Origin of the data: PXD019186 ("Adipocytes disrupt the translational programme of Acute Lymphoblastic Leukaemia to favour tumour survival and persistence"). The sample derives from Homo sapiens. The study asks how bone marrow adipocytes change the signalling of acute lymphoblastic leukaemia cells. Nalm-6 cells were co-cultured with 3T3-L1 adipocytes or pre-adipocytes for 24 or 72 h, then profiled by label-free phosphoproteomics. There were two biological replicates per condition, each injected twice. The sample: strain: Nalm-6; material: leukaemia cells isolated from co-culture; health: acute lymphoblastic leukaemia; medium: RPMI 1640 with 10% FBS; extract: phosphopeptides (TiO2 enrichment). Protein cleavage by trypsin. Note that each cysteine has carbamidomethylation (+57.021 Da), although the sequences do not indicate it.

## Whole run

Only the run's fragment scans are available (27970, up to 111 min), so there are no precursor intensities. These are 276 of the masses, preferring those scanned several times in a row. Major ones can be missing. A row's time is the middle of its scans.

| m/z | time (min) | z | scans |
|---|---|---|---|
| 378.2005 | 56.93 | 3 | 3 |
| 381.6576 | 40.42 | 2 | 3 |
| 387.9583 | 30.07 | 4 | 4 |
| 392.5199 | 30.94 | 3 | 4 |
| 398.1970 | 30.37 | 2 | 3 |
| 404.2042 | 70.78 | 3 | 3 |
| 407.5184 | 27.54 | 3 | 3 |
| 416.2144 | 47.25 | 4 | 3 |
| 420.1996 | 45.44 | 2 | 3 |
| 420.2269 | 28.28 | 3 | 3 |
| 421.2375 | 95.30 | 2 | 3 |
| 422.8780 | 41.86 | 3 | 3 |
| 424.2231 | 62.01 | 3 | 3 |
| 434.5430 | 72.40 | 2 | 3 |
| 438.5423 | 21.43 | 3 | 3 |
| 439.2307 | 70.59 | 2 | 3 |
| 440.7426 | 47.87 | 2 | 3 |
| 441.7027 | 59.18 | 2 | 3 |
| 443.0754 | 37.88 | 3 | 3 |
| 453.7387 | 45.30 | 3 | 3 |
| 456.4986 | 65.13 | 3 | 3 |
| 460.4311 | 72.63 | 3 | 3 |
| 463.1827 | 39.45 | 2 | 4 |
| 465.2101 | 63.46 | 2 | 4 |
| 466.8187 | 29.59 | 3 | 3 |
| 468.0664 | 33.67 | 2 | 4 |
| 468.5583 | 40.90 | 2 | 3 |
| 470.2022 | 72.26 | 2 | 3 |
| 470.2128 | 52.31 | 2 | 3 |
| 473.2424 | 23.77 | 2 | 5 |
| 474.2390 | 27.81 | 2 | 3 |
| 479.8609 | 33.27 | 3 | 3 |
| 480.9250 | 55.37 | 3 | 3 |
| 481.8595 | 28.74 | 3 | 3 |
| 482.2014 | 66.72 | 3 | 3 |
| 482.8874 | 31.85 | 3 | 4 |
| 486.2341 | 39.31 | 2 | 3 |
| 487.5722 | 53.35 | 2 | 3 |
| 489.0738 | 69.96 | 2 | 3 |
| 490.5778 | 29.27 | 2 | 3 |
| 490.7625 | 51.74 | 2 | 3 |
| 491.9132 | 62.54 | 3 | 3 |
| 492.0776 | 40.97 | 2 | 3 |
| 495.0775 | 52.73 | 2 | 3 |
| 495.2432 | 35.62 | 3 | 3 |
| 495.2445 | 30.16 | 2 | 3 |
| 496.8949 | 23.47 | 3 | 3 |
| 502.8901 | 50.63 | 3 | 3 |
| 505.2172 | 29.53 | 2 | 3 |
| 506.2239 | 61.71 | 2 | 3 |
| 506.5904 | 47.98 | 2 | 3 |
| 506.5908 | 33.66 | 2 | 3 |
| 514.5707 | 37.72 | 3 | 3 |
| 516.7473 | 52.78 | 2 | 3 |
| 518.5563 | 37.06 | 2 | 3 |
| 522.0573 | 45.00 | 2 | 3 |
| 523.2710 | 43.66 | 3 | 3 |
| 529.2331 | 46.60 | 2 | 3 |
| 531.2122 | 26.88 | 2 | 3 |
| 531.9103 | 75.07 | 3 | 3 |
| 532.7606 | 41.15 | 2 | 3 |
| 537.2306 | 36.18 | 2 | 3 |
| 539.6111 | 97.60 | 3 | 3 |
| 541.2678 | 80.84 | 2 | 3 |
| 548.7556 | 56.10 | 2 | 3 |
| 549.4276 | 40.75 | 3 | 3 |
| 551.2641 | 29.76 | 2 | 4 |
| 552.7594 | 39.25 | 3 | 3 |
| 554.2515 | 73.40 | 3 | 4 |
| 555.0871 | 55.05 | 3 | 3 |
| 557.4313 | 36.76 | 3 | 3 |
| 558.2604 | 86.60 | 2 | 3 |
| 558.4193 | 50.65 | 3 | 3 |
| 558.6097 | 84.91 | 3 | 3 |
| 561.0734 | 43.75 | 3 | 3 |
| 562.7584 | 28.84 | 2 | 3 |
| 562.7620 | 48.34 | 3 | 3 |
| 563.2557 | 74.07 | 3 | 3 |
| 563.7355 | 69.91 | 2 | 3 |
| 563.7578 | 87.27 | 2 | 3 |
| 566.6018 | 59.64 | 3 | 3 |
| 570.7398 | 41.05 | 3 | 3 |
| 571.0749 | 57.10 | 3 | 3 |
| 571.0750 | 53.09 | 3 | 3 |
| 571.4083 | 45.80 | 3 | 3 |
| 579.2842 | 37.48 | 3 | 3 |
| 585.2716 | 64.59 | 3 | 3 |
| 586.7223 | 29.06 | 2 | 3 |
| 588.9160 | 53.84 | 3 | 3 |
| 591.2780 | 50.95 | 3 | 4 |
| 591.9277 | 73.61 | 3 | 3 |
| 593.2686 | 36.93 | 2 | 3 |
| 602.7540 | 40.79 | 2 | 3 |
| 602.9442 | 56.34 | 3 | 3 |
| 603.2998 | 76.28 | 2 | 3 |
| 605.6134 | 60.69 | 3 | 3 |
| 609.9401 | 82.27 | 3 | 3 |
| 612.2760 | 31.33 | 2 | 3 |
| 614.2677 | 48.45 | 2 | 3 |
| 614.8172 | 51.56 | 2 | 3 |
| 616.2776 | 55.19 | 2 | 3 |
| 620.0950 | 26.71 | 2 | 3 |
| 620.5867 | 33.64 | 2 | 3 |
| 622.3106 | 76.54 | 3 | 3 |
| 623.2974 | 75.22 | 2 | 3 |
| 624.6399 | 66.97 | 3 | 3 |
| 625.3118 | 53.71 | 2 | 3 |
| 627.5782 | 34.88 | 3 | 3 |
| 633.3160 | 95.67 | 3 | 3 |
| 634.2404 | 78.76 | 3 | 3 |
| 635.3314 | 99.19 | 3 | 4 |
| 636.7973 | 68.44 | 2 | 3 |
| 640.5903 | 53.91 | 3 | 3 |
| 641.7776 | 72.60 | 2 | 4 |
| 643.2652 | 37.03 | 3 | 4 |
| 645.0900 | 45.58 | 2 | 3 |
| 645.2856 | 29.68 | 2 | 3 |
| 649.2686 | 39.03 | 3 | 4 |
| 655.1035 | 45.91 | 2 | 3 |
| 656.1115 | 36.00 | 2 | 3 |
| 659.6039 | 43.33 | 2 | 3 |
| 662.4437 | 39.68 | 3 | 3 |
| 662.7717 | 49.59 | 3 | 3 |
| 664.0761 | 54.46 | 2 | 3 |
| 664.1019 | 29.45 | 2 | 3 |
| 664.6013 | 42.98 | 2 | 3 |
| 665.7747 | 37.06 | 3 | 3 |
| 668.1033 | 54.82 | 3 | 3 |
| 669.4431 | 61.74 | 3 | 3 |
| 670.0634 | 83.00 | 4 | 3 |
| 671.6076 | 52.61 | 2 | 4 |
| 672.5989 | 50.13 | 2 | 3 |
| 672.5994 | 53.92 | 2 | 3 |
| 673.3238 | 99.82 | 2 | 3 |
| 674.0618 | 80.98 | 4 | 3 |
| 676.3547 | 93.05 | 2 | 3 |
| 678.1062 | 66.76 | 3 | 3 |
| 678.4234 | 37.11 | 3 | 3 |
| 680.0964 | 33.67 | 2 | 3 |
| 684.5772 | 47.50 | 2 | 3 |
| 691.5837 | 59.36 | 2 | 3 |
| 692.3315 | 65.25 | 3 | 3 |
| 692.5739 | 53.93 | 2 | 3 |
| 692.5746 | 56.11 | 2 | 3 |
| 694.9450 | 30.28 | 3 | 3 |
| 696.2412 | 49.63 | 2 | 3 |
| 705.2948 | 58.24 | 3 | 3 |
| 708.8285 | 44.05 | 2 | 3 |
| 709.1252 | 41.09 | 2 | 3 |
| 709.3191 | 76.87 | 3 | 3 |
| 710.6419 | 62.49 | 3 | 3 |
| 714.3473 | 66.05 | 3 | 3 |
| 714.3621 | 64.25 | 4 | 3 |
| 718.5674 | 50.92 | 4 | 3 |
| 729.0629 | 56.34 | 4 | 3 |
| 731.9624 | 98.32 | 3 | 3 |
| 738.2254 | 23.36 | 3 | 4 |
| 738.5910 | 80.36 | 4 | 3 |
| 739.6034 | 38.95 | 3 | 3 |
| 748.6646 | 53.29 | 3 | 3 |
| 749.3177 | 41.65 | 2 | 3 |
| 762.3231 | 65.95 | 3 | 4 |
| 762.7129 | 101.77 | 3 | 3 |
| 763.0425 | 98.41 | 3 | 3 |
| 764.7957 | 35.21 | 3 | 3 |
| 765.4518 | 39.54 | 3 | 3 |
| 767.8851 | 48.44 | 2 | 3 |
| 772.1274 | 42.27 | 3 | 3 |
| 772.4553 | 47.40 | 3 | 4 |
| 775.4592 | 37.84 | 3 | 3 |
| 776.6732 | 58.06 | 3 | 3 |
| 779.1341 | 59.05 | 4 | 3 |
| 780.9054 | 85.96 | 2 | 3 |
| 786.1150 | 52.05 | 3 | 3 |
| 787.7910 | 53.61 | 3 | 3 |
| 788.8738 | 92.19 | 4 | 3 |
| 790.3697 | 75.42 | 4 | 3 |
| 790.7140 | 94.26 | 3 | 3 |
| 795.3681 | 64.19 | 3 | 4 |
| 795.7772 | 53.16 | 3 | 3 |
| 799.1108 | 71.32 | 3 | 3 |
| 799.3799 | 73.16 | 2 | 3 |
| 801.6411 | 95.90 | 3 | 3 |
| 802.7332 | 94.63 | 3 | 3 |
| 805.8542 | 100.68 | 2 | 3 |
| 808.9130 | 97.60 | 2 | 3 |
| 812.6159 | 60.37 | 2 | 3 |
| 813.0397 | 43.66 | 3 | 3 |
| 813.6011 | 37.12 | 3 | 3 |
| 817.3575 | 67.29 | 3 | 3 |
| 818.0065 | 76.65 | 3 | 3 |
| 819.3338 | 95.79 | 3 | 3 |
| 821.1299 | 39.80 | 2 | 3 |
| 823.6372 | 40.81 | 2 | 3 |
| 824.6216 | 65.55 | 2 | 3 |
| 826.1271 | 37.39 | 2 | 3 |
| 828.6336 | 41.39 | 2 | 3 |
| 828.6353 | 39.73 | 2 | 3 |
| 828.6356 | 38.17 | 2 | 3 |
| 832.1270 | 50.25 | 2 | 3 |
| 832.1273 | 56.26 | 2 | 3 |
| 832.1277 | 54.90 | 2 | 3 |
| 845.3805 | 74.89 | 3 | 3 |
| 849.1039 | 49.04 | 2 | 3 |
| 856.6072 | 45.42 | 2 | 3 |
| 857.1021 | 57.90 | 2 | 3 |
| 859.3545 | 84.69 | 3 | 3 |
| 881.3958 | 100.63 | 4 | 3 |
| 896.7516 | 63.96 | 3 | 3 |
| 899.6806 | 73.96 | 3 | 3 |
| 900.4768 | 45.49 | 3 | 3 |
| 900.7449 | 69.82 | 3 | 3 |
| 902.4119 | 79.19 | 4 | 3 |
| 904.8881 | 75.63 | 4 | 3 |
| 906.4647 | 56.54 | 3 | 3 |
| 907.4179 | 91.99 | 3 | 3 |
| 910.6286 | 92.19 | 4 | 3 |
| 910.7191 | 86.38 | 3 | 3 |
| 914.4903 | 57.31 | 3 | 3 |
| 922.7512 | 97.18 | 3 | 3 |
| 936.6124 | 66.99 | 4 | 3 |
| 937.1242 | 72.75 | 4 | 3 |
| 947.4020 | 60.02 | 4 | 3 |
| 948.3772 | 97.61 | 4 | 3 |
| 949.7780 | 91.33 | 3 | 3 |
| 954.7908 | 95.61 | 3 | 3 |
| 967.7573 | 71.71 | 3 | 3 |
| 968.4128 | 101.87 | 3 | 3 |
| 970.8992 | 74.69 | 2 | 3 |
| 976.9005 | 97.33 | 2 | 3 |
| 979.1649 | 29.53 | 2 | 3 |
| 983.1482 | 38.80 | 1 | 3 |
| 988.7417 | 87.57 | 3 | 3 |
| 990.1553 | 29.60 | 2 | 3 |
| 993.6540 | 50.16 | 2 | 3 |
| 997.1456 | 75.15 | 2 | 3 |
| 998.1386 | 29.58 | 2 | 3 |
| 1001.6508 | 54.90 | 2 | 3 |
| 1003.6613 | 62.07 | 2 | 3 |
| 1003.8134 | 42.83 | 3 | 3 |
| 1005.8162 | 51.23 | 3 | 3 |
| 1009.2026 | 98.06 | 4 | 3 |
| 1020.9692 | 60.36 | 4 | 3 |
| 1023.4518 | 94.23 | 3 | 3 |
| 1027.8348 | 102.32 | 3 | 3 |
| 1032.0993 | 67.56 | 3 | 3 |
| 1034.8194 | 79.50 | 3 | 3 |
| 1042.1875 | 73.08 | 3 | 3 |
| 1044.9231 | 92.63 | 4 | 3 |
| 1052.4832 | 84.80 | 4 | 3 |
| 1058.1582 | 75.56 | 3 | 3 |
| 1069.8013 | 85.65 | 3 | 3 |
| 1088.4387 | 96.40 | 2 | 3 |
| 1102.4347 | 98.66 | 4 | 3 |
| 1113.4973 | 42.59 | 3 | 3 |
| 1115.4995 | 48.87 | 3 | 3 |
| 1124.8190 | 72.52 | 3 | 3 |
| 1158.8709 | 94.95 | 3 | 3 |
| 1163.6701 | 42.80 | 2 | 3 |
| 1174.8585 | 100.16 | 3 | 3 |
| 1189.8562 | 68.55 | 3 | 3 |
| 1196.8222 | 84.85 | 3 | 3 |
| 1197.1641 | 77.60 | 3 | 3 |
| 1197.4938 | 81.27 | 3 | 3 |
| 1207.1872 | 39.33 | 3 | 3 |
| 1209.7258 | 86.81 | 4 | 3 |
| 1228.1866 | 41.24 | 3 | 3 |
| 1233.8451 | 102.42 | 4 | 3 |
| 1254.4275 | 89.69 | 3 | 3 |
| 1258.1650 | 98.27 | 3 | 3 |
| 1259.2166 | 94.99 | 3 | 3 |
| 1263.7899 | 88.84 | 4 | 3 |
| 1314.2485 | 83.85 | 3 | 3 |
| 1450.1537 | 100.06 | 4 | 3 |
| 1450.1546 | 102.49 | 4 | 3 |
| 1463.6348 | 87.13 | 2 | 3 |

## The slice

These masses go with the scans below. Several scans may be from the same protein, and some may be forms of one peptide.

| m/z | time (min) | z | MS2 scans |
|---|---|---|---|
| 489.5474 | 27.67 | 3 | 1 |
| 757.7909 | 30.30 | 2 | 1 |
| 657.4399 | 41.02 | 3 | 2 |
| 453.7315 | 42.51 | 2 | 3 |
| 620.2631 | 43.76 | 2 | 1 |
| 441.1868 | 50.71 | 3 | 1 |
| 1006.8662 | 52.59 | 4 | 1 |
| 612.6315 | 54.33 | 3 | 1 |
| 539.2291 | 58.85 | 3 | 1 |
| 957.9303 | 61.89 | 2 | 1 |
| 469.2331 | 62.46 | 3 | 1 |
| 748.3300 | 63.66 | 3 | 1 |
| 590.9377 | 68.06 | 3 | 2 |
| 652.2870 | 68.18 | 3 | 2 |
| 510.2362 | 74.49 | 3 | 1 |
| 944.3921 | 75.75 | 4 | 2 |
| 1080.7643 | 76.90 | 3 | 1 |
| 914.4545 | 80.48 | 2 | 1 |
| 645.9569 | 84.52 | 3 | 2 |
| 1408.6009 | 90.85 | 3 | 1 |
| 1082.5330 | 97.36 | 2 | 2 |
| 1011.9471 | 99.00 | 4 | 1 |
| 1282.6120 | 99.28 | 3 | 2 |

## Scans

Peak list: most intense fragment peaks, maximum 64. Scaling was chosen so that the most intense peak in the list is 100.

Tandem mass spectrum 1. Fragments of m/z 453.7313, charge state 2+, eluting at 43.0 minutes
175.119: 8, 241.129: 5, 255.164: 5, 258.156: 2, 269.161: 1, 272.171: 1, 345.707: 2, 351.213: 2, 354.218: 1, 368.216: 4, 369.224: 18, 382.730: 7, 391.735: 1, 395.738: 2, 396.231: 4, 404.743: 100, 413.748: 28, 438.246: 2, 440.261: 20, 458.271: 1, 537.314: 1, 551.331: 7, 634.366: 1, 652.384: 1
Annotated peaks: 175.119 y1, 241.129 b2-NH3, 258.156 b2, 269.161 b5-H3PO4++, 272.171 y2, 351.213 y3-H2O, 354.218 b3-NH3, 369.224 y3, 404.743 precursor-H3PO4++, 438.246 y4-H3PO4, 440.261 b4-H3PO4, 537.314 b5-H3PO4, 551.331 y5-H3PO4, 634.366 b6-H3PO4
Best candidate: TRLS(+79.97)PPR
Match probability: 98%
Close rivals: none found

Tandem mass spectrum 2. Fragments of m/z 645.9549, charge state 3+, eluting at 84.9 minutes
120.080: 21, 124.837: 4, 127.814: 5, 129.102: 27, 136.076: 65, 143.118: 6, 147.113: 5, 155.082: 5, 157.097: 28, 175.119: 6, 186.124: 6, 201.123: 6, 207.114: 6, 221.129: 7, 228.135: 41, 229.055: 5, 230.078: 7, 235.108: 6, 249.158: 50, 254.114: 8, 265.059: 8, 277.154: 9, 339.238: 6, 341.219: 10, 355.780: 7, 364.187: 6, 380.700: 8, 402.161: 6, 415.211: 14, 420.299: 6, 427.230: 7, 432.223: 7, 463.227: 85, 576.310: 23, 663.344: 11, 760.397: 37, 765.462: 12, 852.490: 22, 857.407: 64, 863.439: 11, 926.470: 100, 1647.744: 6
Annotated peaks: 120.080 imm(F), 136.076 imm(Y), 175.119 y1, 201.123 internal SI, 207.114 internal SF-CO, 228.135 internal IGG, 230.078 internal DN, 235.108 internal SF, 249.158 a2, 265.059 internal PS(+79.97), 277.154 b2, 364.187 b3, 380.700 y8++, 402.161 internal TDNA, 415.211 y9-H3PO4++, 463.227 y5, 576.310 y6, 663.344 y7, 760.397 y8, 926.470 y10-H3PO4
Best candidate: IYSFTDNAPS(+79.97)PSIGGSSR
Match probability: 99%
Close rivals: none found

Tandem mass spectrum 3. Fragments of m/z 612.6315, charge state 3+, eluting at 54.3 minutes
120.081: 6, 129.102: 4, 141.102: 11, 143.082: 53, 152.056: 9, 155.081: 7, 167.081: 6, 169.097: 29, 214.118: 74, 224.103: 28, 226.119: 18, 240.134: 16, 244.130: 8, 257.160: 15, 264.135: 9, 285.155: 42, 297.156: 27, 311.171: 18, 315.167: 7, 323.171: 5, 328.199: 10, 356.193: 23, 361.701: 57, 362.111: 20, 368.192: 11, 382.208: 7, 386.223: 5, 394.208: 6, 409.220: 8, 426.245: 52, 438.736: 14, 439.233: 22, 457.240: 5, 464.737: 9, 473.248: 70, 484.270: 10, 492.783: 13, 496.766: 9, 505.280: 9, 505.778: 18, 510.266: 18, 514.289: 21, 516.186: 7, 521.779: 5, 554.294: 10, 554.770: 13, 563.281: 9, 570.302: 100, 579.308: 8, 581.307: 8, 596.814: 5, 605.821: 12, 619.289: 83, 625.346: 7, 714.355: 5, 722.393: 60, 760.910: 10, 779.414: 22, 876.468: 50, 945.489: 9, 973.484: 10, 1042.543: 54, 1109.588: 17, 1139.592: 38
Annotated peaks: 141.102 internal AP-CO, 143.082 b2, 155.081 internal PG, 169.097 internal AP, 214.118 b3, 226.119 internal QP, 244.130 internal AAT, 257.160 a4, 285.155 b4, 297.156 internal PAQ, 315.167 internal AAAT, 323.171 internal PGPA, 328.199 a5, 356.193 b5, 361.701 y7++, 362.111 internal PPS(+79.97), 394.208 internal PAQP, 409.220 b6-H2O, 426.245 y4, 438.736 y9++, 473.248 y10-H3PO4++, 510.266 b7-H2O, 516.186 internal PPS(+79.97)PG, 521.779 y11-H3PO4++, 570.302 y12-H3PO4++, 581.307 b8-H2O, 605.821 y13-H3PO4++, 619.289 y12++, 625.346 y6, 722.393 y7, 779.414 y8, 876.468 y9, 945.489 y10-H3PO4, 1042.543 y11-H3PO4, 1139.592 y12-H3PO4
Best candidate: AAAAAATAPPS(+79.97)PGPAQPGPR
Match probability: 99%
Close rivals: none found

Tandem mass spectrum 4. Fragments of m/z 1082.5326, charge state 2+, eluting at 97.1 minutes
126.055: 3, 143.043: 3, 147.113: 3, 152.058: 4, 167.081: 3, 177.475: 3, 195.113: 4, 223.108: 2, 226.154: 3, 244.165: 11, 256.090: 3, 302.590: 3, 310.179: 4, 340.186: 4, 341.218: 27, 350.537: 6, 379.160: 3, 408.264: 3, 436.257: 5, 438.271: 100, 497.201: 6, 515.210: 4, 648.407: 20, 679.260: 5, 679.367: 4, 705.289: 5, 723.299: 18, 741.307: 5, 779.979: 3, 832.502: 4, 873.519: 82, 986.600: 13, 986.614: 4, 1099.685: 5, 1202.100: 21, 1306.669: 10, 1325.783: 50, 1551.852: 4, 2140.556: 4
Annotated peaks: 147.113 y1, 195.113 internal PP, 226.154 y2-H2O, 244.165 y2, 340.186 internal PEL, 341.218 y3, 436.257 internal PGAPL, 438.271 y4, 515.210 b6-H3PO4, 648.407 y6, 679.367 internal PEPELL, 741.307 b8-H3PO4, 873.519 y9, 986.600 y10, 1099.685 y11, 1325.783 y13
Best candidate: ATGDTS(+79.97)PEPELLPGAPLPPPK
Match probability: 75%
Close rivals: ATGDT(+79.97)SPEPELLPGAPLPPPK, probability 20%
Too few site-determining ions to place the modification firmly.

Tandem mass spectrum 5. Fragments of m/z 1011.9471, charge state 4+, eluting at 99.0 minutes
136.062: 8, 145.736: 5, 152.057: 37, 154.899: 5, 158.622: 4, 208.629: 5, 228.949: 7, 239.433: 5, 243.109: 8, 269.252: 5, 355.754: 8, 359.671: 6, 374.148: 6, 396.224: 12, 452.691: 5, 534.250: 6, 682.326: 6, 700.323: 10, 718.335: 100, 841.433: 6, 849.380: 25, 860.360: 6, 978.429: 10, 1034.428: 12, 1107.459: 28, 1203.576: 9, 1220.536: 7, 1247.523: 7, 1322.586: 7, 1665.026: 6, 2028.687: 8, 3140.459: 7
Annotated peaks: 243.109 b2, 359.671 y7++, 374.148 b3, 396.224 internal PGLQ, 534.250 y5, 700.323 y7-H2O, 718.335 y7, 849.380 y8, 860.360 b8, 978.429 y9, 1034.428 b10, 1107.459 y10, 1220.536 y11
Best candidate: NQMGDSNISSPGLQPS(+79.97)TQLSNLGSTETLEEMPSGSQDK
Match probability: 15%
Close rivals: NQMGDSNISSPGLQPSTQLS(+79.97)NLGSTETLEEMPSGSQDK, probability 15%; NQMGDSNISS(+79.97)PGLQPSTQLSNLGSTETLEEMPSGSQDK, probability 15%; NQMGDSNISSPGLQPSTQLSNLGS(+79.97)TETLEEMPSGSQDK, probability 15%
Too few site-determining ions to place the modification firmly.

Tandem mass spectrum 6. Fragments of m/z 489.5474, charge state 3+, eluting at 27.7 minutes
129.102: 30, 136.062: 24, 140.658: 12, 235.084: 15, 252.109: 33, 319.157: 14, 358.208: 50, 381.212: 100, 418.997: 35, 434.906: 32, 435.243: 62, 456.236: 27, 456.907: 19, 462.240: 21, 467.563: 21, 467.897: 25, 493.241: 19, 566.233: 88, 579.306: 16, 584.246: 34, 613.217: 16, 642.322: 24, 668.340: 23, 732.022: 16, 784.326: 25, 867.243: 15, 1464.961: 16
Annotated peaks: 129.102 y1-H2O, 235.084 b2-NH3, 252.109 b2, 358.208 y3, 566.233 b6-H2O, 584.246 b6, 784.326 y7
Best candidate: NHSSGTVSATS(+79.97)PNK
Match probability: 65%
Close rivals: NHSSGTVS(+79.97)ATSPNK, probability 15%; NHSSGTVSAT(+79.97)SPNK, probability 10%
Too few site-determining ions to place the modification firmly.

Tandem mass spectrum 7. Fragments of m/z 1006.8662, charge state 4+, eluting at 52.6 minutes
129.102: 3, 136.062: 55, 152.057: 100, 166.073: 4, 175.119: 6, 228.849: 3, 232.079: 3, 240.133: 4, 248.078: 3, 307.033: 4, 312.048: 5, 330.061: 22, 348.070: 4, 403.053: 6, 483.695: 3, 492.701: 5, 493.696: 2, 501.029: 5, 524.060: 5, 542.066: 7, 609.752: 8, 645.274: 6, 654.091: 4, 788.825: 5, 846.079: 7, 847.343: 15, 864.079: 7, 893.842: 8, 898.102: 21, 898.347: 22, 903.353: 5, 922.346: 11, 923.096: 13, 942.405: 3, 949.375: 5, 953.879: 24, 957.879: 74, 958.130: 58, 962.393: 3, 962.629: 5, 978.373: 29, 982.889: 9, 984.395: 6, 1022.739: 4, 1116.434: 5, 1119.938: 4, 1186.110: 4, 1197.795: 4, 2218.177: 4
Annotated peaks: 175.119 y1, 240.133 b2, 483.695 y8-H2O++, 492.701 y8++, 609.752 y10++, 645.274 y5, 847.343 y7, 898.347 b8, 984.395 y8
Best candidate: (-17.03)-QKPESDDDS(+79.97)DRENKGEDT(+79.97)EMQNDSFHSDSHMDR
Match probability: 45%
Close rivals: (-17.03)-QKPESDDDS(+79.97)DRENKGEDTEMQNDS(+79.97)FHSDSHMDR, probability 5%
Too few site-determining ions to place the modification firmly.

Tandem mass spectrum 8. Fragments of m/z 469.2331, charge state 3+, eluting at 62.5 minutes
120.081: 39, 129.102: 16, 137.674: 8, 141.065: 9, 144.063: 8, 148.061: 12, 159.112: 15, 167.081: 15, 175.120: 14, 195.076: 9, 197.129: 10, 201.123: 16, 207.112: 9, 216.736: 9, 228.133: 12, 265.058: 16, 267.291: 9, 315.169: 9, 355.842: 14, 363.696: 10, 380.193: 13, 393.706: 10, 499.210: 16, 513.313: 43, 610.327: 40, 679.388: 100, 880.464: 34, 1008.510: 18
Annotated peaks: 175.120 y1, 201.123 b2, 228.133 internal VQ, 265.058 internal PS(+79.97), 315.169 internal SVQ, 513.313 y4, 679.388 y6-H3PO4, 880.464 y8-H3PO4, 1008.510 y9-H3PO4
Best candidate: LSVQSNPS(+79.97)PQLR
Match probability: 98%
Close rivals: none found

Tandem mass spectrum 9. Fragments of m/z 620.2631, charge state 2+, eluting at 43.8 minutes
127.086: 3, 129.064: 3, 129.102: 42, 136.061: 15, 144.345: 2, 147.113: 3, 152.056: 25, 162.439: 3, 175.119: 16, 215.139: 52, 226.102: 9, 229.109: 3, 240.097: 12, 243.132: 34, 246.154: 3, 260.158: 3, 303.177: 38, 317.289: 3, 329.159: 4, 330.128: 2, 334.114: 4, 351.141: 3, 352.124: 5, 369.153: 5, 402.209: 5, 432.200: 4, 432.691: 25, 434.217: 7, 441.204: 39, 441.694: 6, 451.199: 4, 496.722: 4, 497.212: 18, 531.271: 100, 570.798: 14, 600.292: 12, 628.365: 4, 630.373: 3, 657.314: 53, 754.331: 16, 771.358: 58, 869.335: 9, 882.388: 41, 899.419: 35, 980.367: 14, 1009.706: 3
Annotated peaks: 129.064 internal GA, 175.119 y1, 215.139 a2, 243.132 b2, 246.154 y2, 303.177 y3, 329.159 y7-H3PO4++, 434.217 y4, 531.271 y5, 600.292 y6-H3PO4, 657.314 y7-H3PO4, 771.358 y8-H3PO4, 869.335 y8, 899.419 y9-H3PO4, 980.367 y9-NH3
Best candidate: LEQNGS(+79.97)PMGAR
Match probability: 99%
Close rivals: none found

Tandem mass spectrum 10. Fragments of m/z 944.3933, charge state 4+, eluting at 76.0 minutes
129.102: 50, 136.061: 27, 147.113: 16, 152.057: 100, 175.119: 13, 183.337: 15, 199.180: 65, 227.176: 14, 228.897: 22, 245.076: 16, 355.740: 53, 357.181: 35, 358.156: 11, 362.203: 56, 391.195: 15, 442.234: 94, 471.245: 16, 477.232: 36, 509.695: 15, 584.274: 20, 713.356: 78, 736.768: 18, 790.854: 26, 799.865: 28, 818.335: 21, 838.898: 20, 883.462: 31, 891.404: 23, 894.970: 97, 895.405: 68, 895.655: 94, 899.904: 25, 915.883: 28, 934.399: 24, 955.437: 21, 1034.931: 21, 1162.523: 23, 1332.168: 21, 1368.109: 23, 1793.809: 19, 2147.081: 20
Annotated peaks: 129.102 y1-H2O, 147.113 y1, 199.180 a2, 227.176 b2, 357.181 y6++, 362.203 y3, 442.234 y8++, 471.245 b4, 477.232 y4, 713.356 y6, 790.854 b14-H3PO4++, 883.462 y8
Best candidate: ILDELDKDDSTHES(+79.97)LSQESES(+79.97)EEDGIHVDSQK
Match probability: 10%
Close rivals: ILDELDKDDSTHES(+79.97)LSQES(+79.97)ESEEDGIHVDSQK, probability 10%; ILDELDKDDS(+79.97)THESLSQESES(+79.97)EEDGIHVDSQK, probability 10%; ILDELDKDDS(+79.97)THESLSQES(+79.97)ESEEDGIHVDSQK, probability 10%
Too few site-determining ions to place the modification firmly.

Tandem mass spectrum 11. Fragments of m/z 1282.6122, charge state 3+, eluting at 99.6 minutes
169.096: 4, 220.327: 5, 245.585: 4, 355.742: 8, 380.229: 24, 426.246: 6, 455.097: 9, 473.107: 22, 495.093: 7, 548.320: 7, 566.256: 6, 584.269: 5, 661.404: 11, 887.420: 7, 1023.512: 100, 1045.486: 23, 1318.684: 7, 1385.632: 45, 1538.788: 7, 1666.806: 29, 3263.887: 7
Annotated peaks: 169.096 internal PA, 380.229 internal PPGK, 426.246 y4, 548.320 internal PPGKPA, 584.269 b7-H2O, 887.420 y8, 1023.512 y21++, 1045.486 y10, 1318.684 y27++, 1385.632 y14, 1666.806 y17
Best candidate: EGGTASVATGPDS(+79.97)PSPVPLPPGKPALPGADGTPFGCPPGR
Match probability: 35%
Close rivals: EGGTAS(+79.97)VATGPDSPSPVPLPPGKPALPGADGTPFGCPPGR, probability 10%; EGGTASVATGPDSPS(+79.97)PVPLPPGKPALPGADGTPFGCPPGR, probability 5%; EGGTASVAT(+79.97)GPDSPSPVPLPPGKPALPGADGTPFGCPPGR, probability 5%
Too few site-determining ions to place the modification firmly.

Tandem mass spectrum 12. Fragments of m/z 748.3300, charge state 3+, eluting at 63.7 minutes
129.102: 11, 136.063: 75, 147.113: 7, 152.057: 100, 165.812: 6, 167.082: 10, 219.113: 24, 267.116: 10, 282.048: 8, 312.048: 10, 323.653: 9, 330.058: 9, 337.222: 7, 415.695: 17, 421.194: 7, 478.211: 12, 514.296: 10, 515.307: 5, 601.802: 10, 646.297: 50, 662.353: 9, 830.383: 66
Annotated peaks: 129.102 y1-H2O, 147.113 y1, 282.048 internal GGS(+79.97), 323.653 y7++, 415.695 y9++, 478.211 y5, 646.297 y7, 662.353 b7, 830.383 y9
Best candidate: EPGPPLASSQGGS(+79.97)PAPSPAGCGGK
Match probability: 70%
Close rivals: EPGPPLASS(+79.97)QGGSPAPSPAGCGGK, probability 10%; EPGPPLAS(+79.97)SQGGSPAPSPAGCGGK, probability 10%
Too few site-determining ions to place the modification firmly.

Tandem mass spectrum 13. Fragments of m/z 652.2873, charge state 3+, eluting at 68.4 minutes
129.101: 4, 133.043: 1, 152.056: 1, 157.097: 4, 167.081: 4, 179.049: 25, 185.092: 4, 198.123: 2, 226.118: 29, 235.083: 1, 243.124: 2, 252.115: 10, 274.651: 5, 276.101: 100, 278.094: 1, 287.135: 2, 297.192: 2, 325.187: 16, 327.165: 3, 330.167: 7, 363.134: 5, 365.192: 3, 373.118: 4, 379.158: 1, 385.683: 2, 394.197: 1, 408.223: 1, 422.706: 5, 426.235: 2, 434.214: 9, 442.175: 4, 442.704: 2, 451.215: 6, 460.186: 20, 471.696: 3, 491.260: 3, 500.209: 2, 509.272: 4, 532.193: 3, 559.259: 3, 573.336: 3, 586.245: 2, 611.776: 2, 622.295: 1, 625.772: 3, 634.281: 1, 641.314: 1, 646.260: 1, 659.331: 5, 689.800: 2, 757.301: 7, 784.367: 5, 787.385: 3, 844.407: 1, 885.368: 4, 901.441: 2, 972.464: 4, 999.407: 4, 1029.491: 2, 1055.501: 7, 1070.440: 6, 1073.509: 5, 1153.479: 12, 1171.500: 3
Annotated peaks: 133.043 imm(C(cam)), 157.097 internal PS-CO, 167.081 internal PS-H2O, 179.049 y1, 185.092 internal PS, 198.123 internal PQ-CO, 226.118 internal PQ, 235.083 b2-NH3, 276.101 y2, 287.135 internal GGAT, 325.187 internal PQV, 327.165 internal TPQ, 330.167 b6-H3PO4++, 363.134 y3, 365.192 b3, 379.158 b6++, 394.197 b7-H3PO4++, 422.706 b8-H3PO4++, 426.235 internal TPQV, 434.214 b4-H3PO4, 442.175 y4-H2O, 451.215 b9-H3PO4++, 460.186 y4, 471.696 b8++, 500.209 b9++, 509.272 internal PQVPS, 532.193 b4, 559.259 y5, 586.245 b11++, 625.772 b12-H2O++, 659.331 b6-H3PO4, 689.800 b13-H2O++, 757.301 b6, 784.367 y7, 787.385 b7-H3PO4, 844.407 b8-H3PO4, 885.368 b7, 901.441 b9-H3PO4, 972.464 b10-H3PO4, 999.407 b9, 1070.440 b10, 1073.509 b11-H3PO4, 1153.479 b11-H2O, 1171.500 b11
Best candidate: NHLS(+79.97)PQQGGATPQVPSPC
Match probability: 99%
Close rivals: none found

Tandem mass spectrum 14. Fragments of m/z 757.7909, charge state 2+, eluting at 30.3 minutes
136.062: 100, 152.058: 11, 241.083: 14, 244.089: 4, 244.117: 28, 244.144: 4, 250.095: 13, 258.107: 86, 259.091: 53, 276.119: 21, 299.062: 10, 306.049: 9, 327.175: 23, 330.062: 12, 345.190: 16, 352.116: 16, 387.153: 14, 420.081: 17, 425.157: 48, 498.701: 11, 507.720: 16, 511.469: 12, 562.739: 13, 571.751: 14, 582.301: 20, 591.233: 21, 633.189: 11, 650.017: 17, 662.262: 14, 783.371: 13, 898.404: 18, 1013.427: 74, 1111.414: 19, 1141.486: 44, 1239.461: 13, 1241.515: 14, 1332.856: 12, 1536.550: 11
Annotated peaks: 244.144 b2, 258.107 y2-H2O, 259.091 y2-NH3, 276.119 y2, 327.175 b3-H3PO4, 387.153 y3-NH3, 425.157 b3, 498.701 b9++, 582.301 b6-H3PO4, 591.233 b5-H2O, 662.262 b6-H2O, 783.371 b8-H3PO4, 898.404 b9-H3PO4, 1013.427 b10-H3PO4, 1111.414 b10, 1141.486 b11-H3PO4, 1239.461 b11
Best candidate: SRT(+79.97)PSASNDDQQE
Match probability: 75%
Close rivals: S(+79.97)RTPSASNDDQQE, probability 15%; SRTPS(+79.97)ASNDDQQE, probability 5%
Too few site-determining ions to place the modification firmly.

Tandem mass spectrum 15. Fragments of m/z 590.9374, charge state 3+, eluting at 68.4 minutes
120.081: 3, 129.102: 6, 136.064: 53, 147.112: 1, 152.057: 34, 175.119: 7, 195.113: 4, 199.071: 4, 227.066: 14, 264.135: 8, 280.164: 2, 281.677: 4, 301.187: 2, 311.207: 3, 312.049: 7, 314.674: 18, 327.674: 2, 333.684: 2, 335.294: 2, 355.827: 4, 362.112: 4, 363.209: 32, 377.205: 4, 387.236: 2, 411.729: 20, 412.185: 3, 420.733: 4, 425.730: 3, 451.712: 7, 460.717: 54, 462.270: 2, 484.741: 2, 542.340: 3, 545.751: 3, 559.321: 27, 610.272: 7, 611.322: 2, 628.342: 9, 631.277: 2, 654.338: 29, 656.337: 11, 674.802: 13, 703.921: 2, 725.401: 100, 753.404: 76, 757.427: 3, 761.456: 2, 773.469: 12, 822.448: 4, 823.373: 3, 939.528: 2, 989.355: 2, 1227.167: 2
Annotated peaks: 175.119 y1, 195.113 internal PP, 280.164 y5++, 314.674 y6-H3PO4++, 327.674 b6-H3PO4++, 362.112 internal PPS(+79.97), 377.205 b7-H3PO4++, 411.729 y8-H3PO4++, 425.730 b8-H3PO4++, 451.712 y8-H2O++, 460.717 y8++, 462.270 y4, 559.321 y5, 628.342 y6-H3PO4, 654.338 b6-H3PO4, 725.401 y7-H3PO4, 753.404 b7-H3PO4, 822.448 y8-H3PO4, 823.373 y7
Best candidate: YPRPAS(+79.97)VPPS(+79.97)PSLSR
Match probability: 99%
Close rivals: none found

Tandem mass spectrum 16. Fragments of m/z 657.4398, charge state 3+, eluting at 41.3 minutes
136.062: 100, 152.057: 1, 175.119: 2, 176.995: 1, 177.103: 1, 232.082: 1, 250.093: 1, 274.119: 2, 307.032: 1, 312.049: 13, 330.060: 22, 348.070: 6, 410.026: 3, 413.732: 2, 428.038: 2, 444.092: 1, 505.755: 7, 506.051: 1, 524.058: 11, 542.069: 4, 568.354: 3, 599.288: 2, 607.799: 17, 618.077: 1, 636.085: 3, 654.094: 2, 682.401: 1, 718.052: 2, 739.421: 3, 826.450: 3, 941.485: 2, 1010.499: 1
Annotated peaks: -
Best candidate: no reliable match

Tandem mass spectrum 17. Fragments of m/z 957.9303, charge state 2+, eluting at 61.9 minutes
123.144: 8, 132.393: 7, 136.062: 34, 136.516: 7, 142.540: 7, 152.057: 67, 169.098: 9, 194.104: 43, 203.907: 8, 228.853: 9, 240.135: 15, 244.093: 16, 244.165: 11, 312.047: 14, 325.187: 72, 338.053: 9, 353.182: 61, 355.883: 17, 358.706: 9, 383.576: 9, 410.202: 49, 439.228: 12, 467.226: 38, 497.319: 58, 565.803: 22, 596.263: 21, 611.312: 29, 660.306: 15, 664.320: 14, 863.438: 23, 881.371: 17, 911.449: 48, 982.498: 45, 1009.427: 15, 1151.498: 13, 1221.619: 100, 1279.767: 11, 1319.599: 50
Annotated peaks: 169.098 internal PA, 240.135 internal PAA, 244.093 internal GGE, 244.165 y2, 325.187 a4, 353.182 b4, 410.202 b5, 439.228 a6, 467.226 b6, 497.319 y4, 596.263 b7, 611.312 y13-H3PO4++, 660.306 y13++, 664.320 y5, 881.371 y7, 911.449 y9-H3PO4, 982.498 y10-H3PO4, 1009.427 y9, 1151.498 y11, 1221.619 y13-H3PO4, 1319.599 y13
Best candidate: (-17.03)-QAGIGGEPAAAGAGCS(+79.97)PRPK
Match probability: 99%
Close rivals: none found

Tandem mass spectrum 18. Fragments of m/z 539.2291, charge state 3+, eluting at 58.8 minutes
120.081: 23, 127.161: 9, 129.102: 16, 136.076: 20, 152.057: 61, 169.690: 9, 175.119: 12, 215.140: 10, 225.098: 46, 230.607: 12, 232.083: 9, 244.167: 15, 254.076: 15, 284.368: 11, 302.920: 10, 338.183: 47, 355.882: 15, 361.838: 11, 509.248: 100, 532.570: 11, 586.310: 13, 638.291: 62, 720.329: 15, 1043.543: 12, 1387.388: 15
Annotated peaks: 136.076 imm(Y), 175.119 y1, 225.098 b2, 338.183 b3, 509.248 y4, 638.291 y5
Best candidate: SHLLS(+79.97)SSDAEGNYR
Match probability: 40%
Close rivals: SHLLSSS(+79.97)DAEGNYR, probability 30%; SHLLSS(+79.97)SDAEGNYR, probability 20%
Too few site-determining ions to place the modification firmly.

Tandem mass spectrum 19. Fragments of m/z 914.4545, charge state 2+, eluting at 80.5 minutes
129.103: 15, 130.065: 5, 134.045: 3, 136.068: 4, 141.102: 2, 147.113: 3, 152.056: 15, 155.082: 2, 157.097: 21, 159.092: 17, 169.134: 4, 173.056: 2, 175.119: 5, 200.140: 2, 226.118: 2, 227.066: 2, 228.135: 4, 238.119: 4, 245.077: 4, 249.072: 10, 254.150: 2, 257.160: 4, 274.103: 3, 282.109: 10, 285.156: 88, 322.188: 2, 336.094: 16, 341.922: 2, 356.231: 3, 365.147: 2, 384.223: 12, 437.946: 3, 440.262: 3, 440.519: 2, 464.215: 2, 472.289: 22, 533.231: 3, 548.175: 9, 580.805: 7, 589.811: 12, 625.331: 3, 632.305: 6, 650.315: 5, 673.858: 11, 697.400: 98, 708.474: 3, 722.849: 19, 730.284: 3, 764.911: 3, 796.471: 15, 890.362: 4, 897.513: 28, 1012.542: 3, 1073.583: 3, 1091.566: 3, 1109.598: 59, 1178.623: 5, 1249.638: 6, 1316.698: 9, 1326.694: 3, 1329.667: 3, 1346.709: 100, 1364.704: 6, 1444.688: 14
Annotated peaks: 129.103 a2, 157.097 b2, 175.119 y1, 200.140 internal VQ-CO, 226.118 internal PQ, 228.135 internal VQ, 257.160 a3, 285.156 b3, 336.094 internal PAS(+79.97), 356.231 a4, 384.223 b4, 440.262 y8-H2O++, 472.289 y4, 548.175 internal PAS(+79.97)PD, 589.811 y11-H3PO4++, 625.331 y12-H3PO4++, 673.858 y13-H3PO4++, 697.400 y6, 722.849 y13++, 796.471 y7, 897.513 y8, 1012.542 y9, 1109.598 y10, 1178.623 y11-H3PO4, 1346.709 y13-H3PO4, 1444.688 y13
Best candidate: GVQVPAS(+79.97)PDTVPQPSLR
Match probability: 99%
Close rivals: none found

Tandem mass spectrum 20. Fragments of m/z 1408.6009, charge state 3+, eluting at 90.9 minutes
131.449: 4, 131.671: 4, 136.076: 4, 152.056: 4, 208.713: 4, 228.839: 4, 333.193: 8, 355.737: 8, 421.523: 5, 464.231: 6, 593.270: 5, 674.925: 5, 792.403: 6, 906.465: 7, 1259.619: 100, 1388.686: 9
Annotated peaks: 136.076 imm(Y), 333.193 y2, 464.231 y3, 792.403 y6, 1259.619 y10
Best candidate: YGTELNQGDMKPPSYDS(+79.97)DEGNETEVQPQQNSQLMWK
Match probability: 15%
Close rivals: YGTELNQGDMKPPS(+79.97)YDSDEGNETEVQPQQNSQLMWK, probability 15%; YGTELNQGDMKPPSYDSDEGNET(+79.97)EVQPQQNSQLMWK, probability 10%; YGT(+79.97)ELNQGDMKPPSYDSDEGNETEVQPQQNSQLMWK, probability 5%
Too few site-determining ions to place the modification firmly.

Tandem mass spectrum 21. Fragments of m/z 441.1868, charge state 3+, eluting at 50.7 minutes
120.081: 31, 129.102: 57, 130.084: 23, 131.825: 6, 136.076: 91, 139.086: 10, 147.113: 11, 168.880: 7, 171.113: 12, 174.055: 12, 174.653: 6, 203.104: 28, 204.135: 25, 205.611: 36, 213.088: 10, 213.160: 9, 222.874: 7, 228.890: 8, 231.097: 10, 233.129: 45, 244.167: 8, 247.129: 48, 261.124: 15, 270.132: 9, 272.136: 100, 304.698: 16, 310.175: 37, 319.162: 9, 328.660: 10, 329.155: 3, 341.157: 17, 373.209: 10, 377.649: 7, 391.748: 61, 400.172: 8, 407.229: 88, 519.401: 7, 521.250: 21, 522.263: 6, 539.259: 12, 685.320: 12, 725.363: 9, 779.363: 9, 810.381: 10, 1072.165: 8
Annotated peaks: 129.102 y1-H2O, 130.084 y1-NH3, 136.076 imm(Y), 147.113 y1, 213.088 internal DP, 233.129 internal PY-CO, 261.124 internal PY, 270.132 b5-H3PO4++, 272.136 b2, 310.175 y2, 341.157 b3-H3PO4, 407.229 y3, 539.259 b5-H3PO4, 685.320 y5
Best candidate: RDS(+79.97)PTYDPYK
Match probability: 95%
Close rivals: none found

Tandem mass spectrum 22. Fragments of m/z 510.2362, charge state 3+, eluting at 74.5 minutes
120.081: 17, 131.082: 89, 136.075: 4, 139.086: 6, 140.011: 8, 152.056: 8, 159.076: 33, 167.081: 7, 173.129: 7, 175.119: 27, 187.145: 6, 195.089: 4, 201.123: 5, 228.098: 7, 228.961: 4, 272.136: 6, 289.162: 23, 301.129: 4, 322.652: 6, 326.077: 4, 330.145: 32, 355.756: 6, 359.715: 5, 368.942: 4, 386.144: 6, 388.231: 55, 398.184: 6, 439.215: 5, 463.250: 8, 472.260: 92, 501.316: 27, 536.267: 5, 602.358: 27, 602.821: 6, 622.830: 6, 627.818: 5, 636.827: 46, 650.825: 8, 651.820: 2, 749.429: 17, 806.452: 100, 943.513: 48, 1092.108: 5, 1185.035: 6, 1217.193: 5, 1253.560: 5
Annotated peaks: 120.081 imm(F), 131.082 a2, 136.075 imm(Y), 159.076 b2, 175.119 y1, 195.089 internal HG, 228.098 b3-H3PO4, 272.136 y2-NH3, 289.162 y2, 301.129 internal YH, 326.077 b3, 388.231 y3, 398.184 internal PYH, 463.250 y8-H2O++, 472.260 y8++, 501.316 y4, 602.358 y5, 636.827 y11-H3PO4++, 749.429 y6, 806.452 y7, 943.513 y8
Best candidate: SAS(+79.97)PYHGFTIVNR
Match probability: 99%
Close rivals: none found

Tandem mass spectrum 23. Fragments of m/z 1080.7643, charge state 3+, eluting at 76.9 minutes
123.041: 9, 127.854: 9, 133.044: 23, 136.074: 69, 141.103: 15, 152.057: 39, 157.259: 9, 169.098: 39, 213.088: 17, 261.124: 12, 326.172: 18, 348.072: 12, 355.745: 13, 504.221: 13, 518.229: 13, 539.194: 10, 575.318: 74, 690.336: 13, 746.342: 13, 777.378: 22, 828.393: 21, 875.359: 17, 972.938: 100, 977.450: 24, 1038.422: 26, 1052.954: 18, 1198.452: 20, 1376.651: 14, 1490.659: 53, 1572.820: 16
Annotated peaks: 133.044 imm(C(cam)), 136.074 imm(Y), 141.103 a2, 169.098 b2, 213.088 internal PD, 261.124 internal PY, 326.172 internal PDL, 518.229 internal PYQE, 575.318 y5, 777.378 y7, 875.359 b8, 972.938 y18-H3PO4++, 977.450 y9, 1038.422 b9, 1052.954 y19-H3PO4++, 1198.452 b10, 1490.659 y14-H3PO4
Best candidate: APYQENDGYCPDLELS(+79.97)DSEAESDGNKEK
Match probability: 60%
Close rivals: APYQENDGYCPDLELSDS(+79.97)EAESDGNKEK, probability 30%
Too few site-determining ions to place the modification firmly.

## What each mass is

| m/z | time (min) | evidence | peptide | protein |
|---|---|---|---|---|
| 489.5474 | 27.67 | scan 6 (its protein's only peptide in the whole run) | NHSSGTVSATS(+79.97)PNK (site uncertain) | HBP1 (rests on one peptide) |
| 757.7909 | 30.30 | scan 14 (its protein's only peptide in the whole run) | SRT(+79.97)PSASNDDQQE (site uncertain) | SGTA (rests on one peptide) |
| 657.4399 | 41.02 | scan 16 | unknown | - |
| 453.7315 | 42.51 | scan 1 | TRLS(+79.97)PPR | RBM14 |
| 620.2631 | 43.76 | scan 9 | LEQNGS(+79.97)PMGAR | SATB2 |
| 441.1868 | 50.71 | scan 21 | RDS(+79.97)PTYDPYK | CLASRP |
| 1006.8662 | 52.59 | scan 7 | (-17.03)-QKPESDDDS(+79.97)DRENKGEDT(+79.97)EMQNDSFHSDSHMDR (only a guess) | IWS1, if the peptide is right |
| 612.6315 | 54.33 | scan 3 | AAAAAATAPPS(+79.97)PGPAQPGPR | SAMD1 |
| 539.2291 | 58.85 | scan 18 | SHLLS(+79.97)SSDAEGNYR (site uncertain) | BPTF |
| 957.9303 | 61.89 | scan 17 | (-17.03)-QAGIGGEPAAAGAGCS(+79.97)PRPK | MSL1 |
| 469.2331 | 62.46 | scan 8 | LSVQSNPS(+79.97)PQLR | ZC3H11A (or a close relative) |
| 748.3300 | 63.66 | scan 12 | EPGPPLASSQGGS(+79.97)PAPSPAGCGGK (site uncertain) | MSL1 |
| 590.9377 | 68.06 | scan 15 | YPRPAS(+79.97)VPPS(+79.97)PSLSR | GYS1 |
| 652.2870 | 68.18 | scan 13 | NHLS(+79.97)PQQGGATPQVPSPC | SENP3 |
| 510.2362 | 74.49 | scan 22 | SAS(+79.97)PYHGFTIVNR | DCP1A |
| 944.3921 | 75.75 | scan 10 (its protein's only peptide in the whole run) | ILDELDKDDSTHES(+79.97)LSQESES(+79.97)EEDGIHVDSQK (only a guess) | RPAP3, if the peptide is right (rests on one peptide) |
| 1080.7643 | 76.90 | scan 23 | APYQENDGYCPDLELS(+79.97)DSEAESDGNKEK (site uncertain) | JADE3 |
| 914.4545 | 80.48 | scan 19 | GVQVPAS(+79.97)PDTVPQPSLR | JADE3 |
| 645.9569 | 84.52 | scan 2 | IYSFTDNAPS(+79.97)PSIGGSSR | ZNF609 |
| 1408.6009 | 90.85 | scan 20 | YGTELNQGDMKPPSYDS(+79.97)DEGNETEVQPQQNSQLMWK (only a guess) | STRN, if the peptide is right |
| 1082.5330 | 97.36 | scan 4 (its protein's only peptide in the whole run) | ATGDTS(+79.97)PEPELLPGAPLPPPK (site uncertain) | EIF3G (rests on one peptide) |
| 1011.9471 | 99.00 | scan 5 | NQMGDSNISSPGLQPS(+79.97)TQLSNLGSTETLEEMPSGSQDK (only a guess) | DCP1A, if the peptide is right |
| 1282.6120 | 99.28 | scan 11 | EGGTASVATGPDS(+79.97)PSPVPLPPGKPALPGADGTPFGCPPGR (only a guess) | SAMD1, if the peptide is right |

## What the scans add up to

- Scans 12 and 17: 2 peptides of Male-specific lethal 1 homolog (MSL1, Q68DK7). These scans cover residues 54-77 and 111-130 of its 614 residues.
- Scans 19 and 23: 2 peptides of Protein Jade-3 (JADE3, Q92613). These scans cover residues 79-95 and 759-786 of its 823 residues.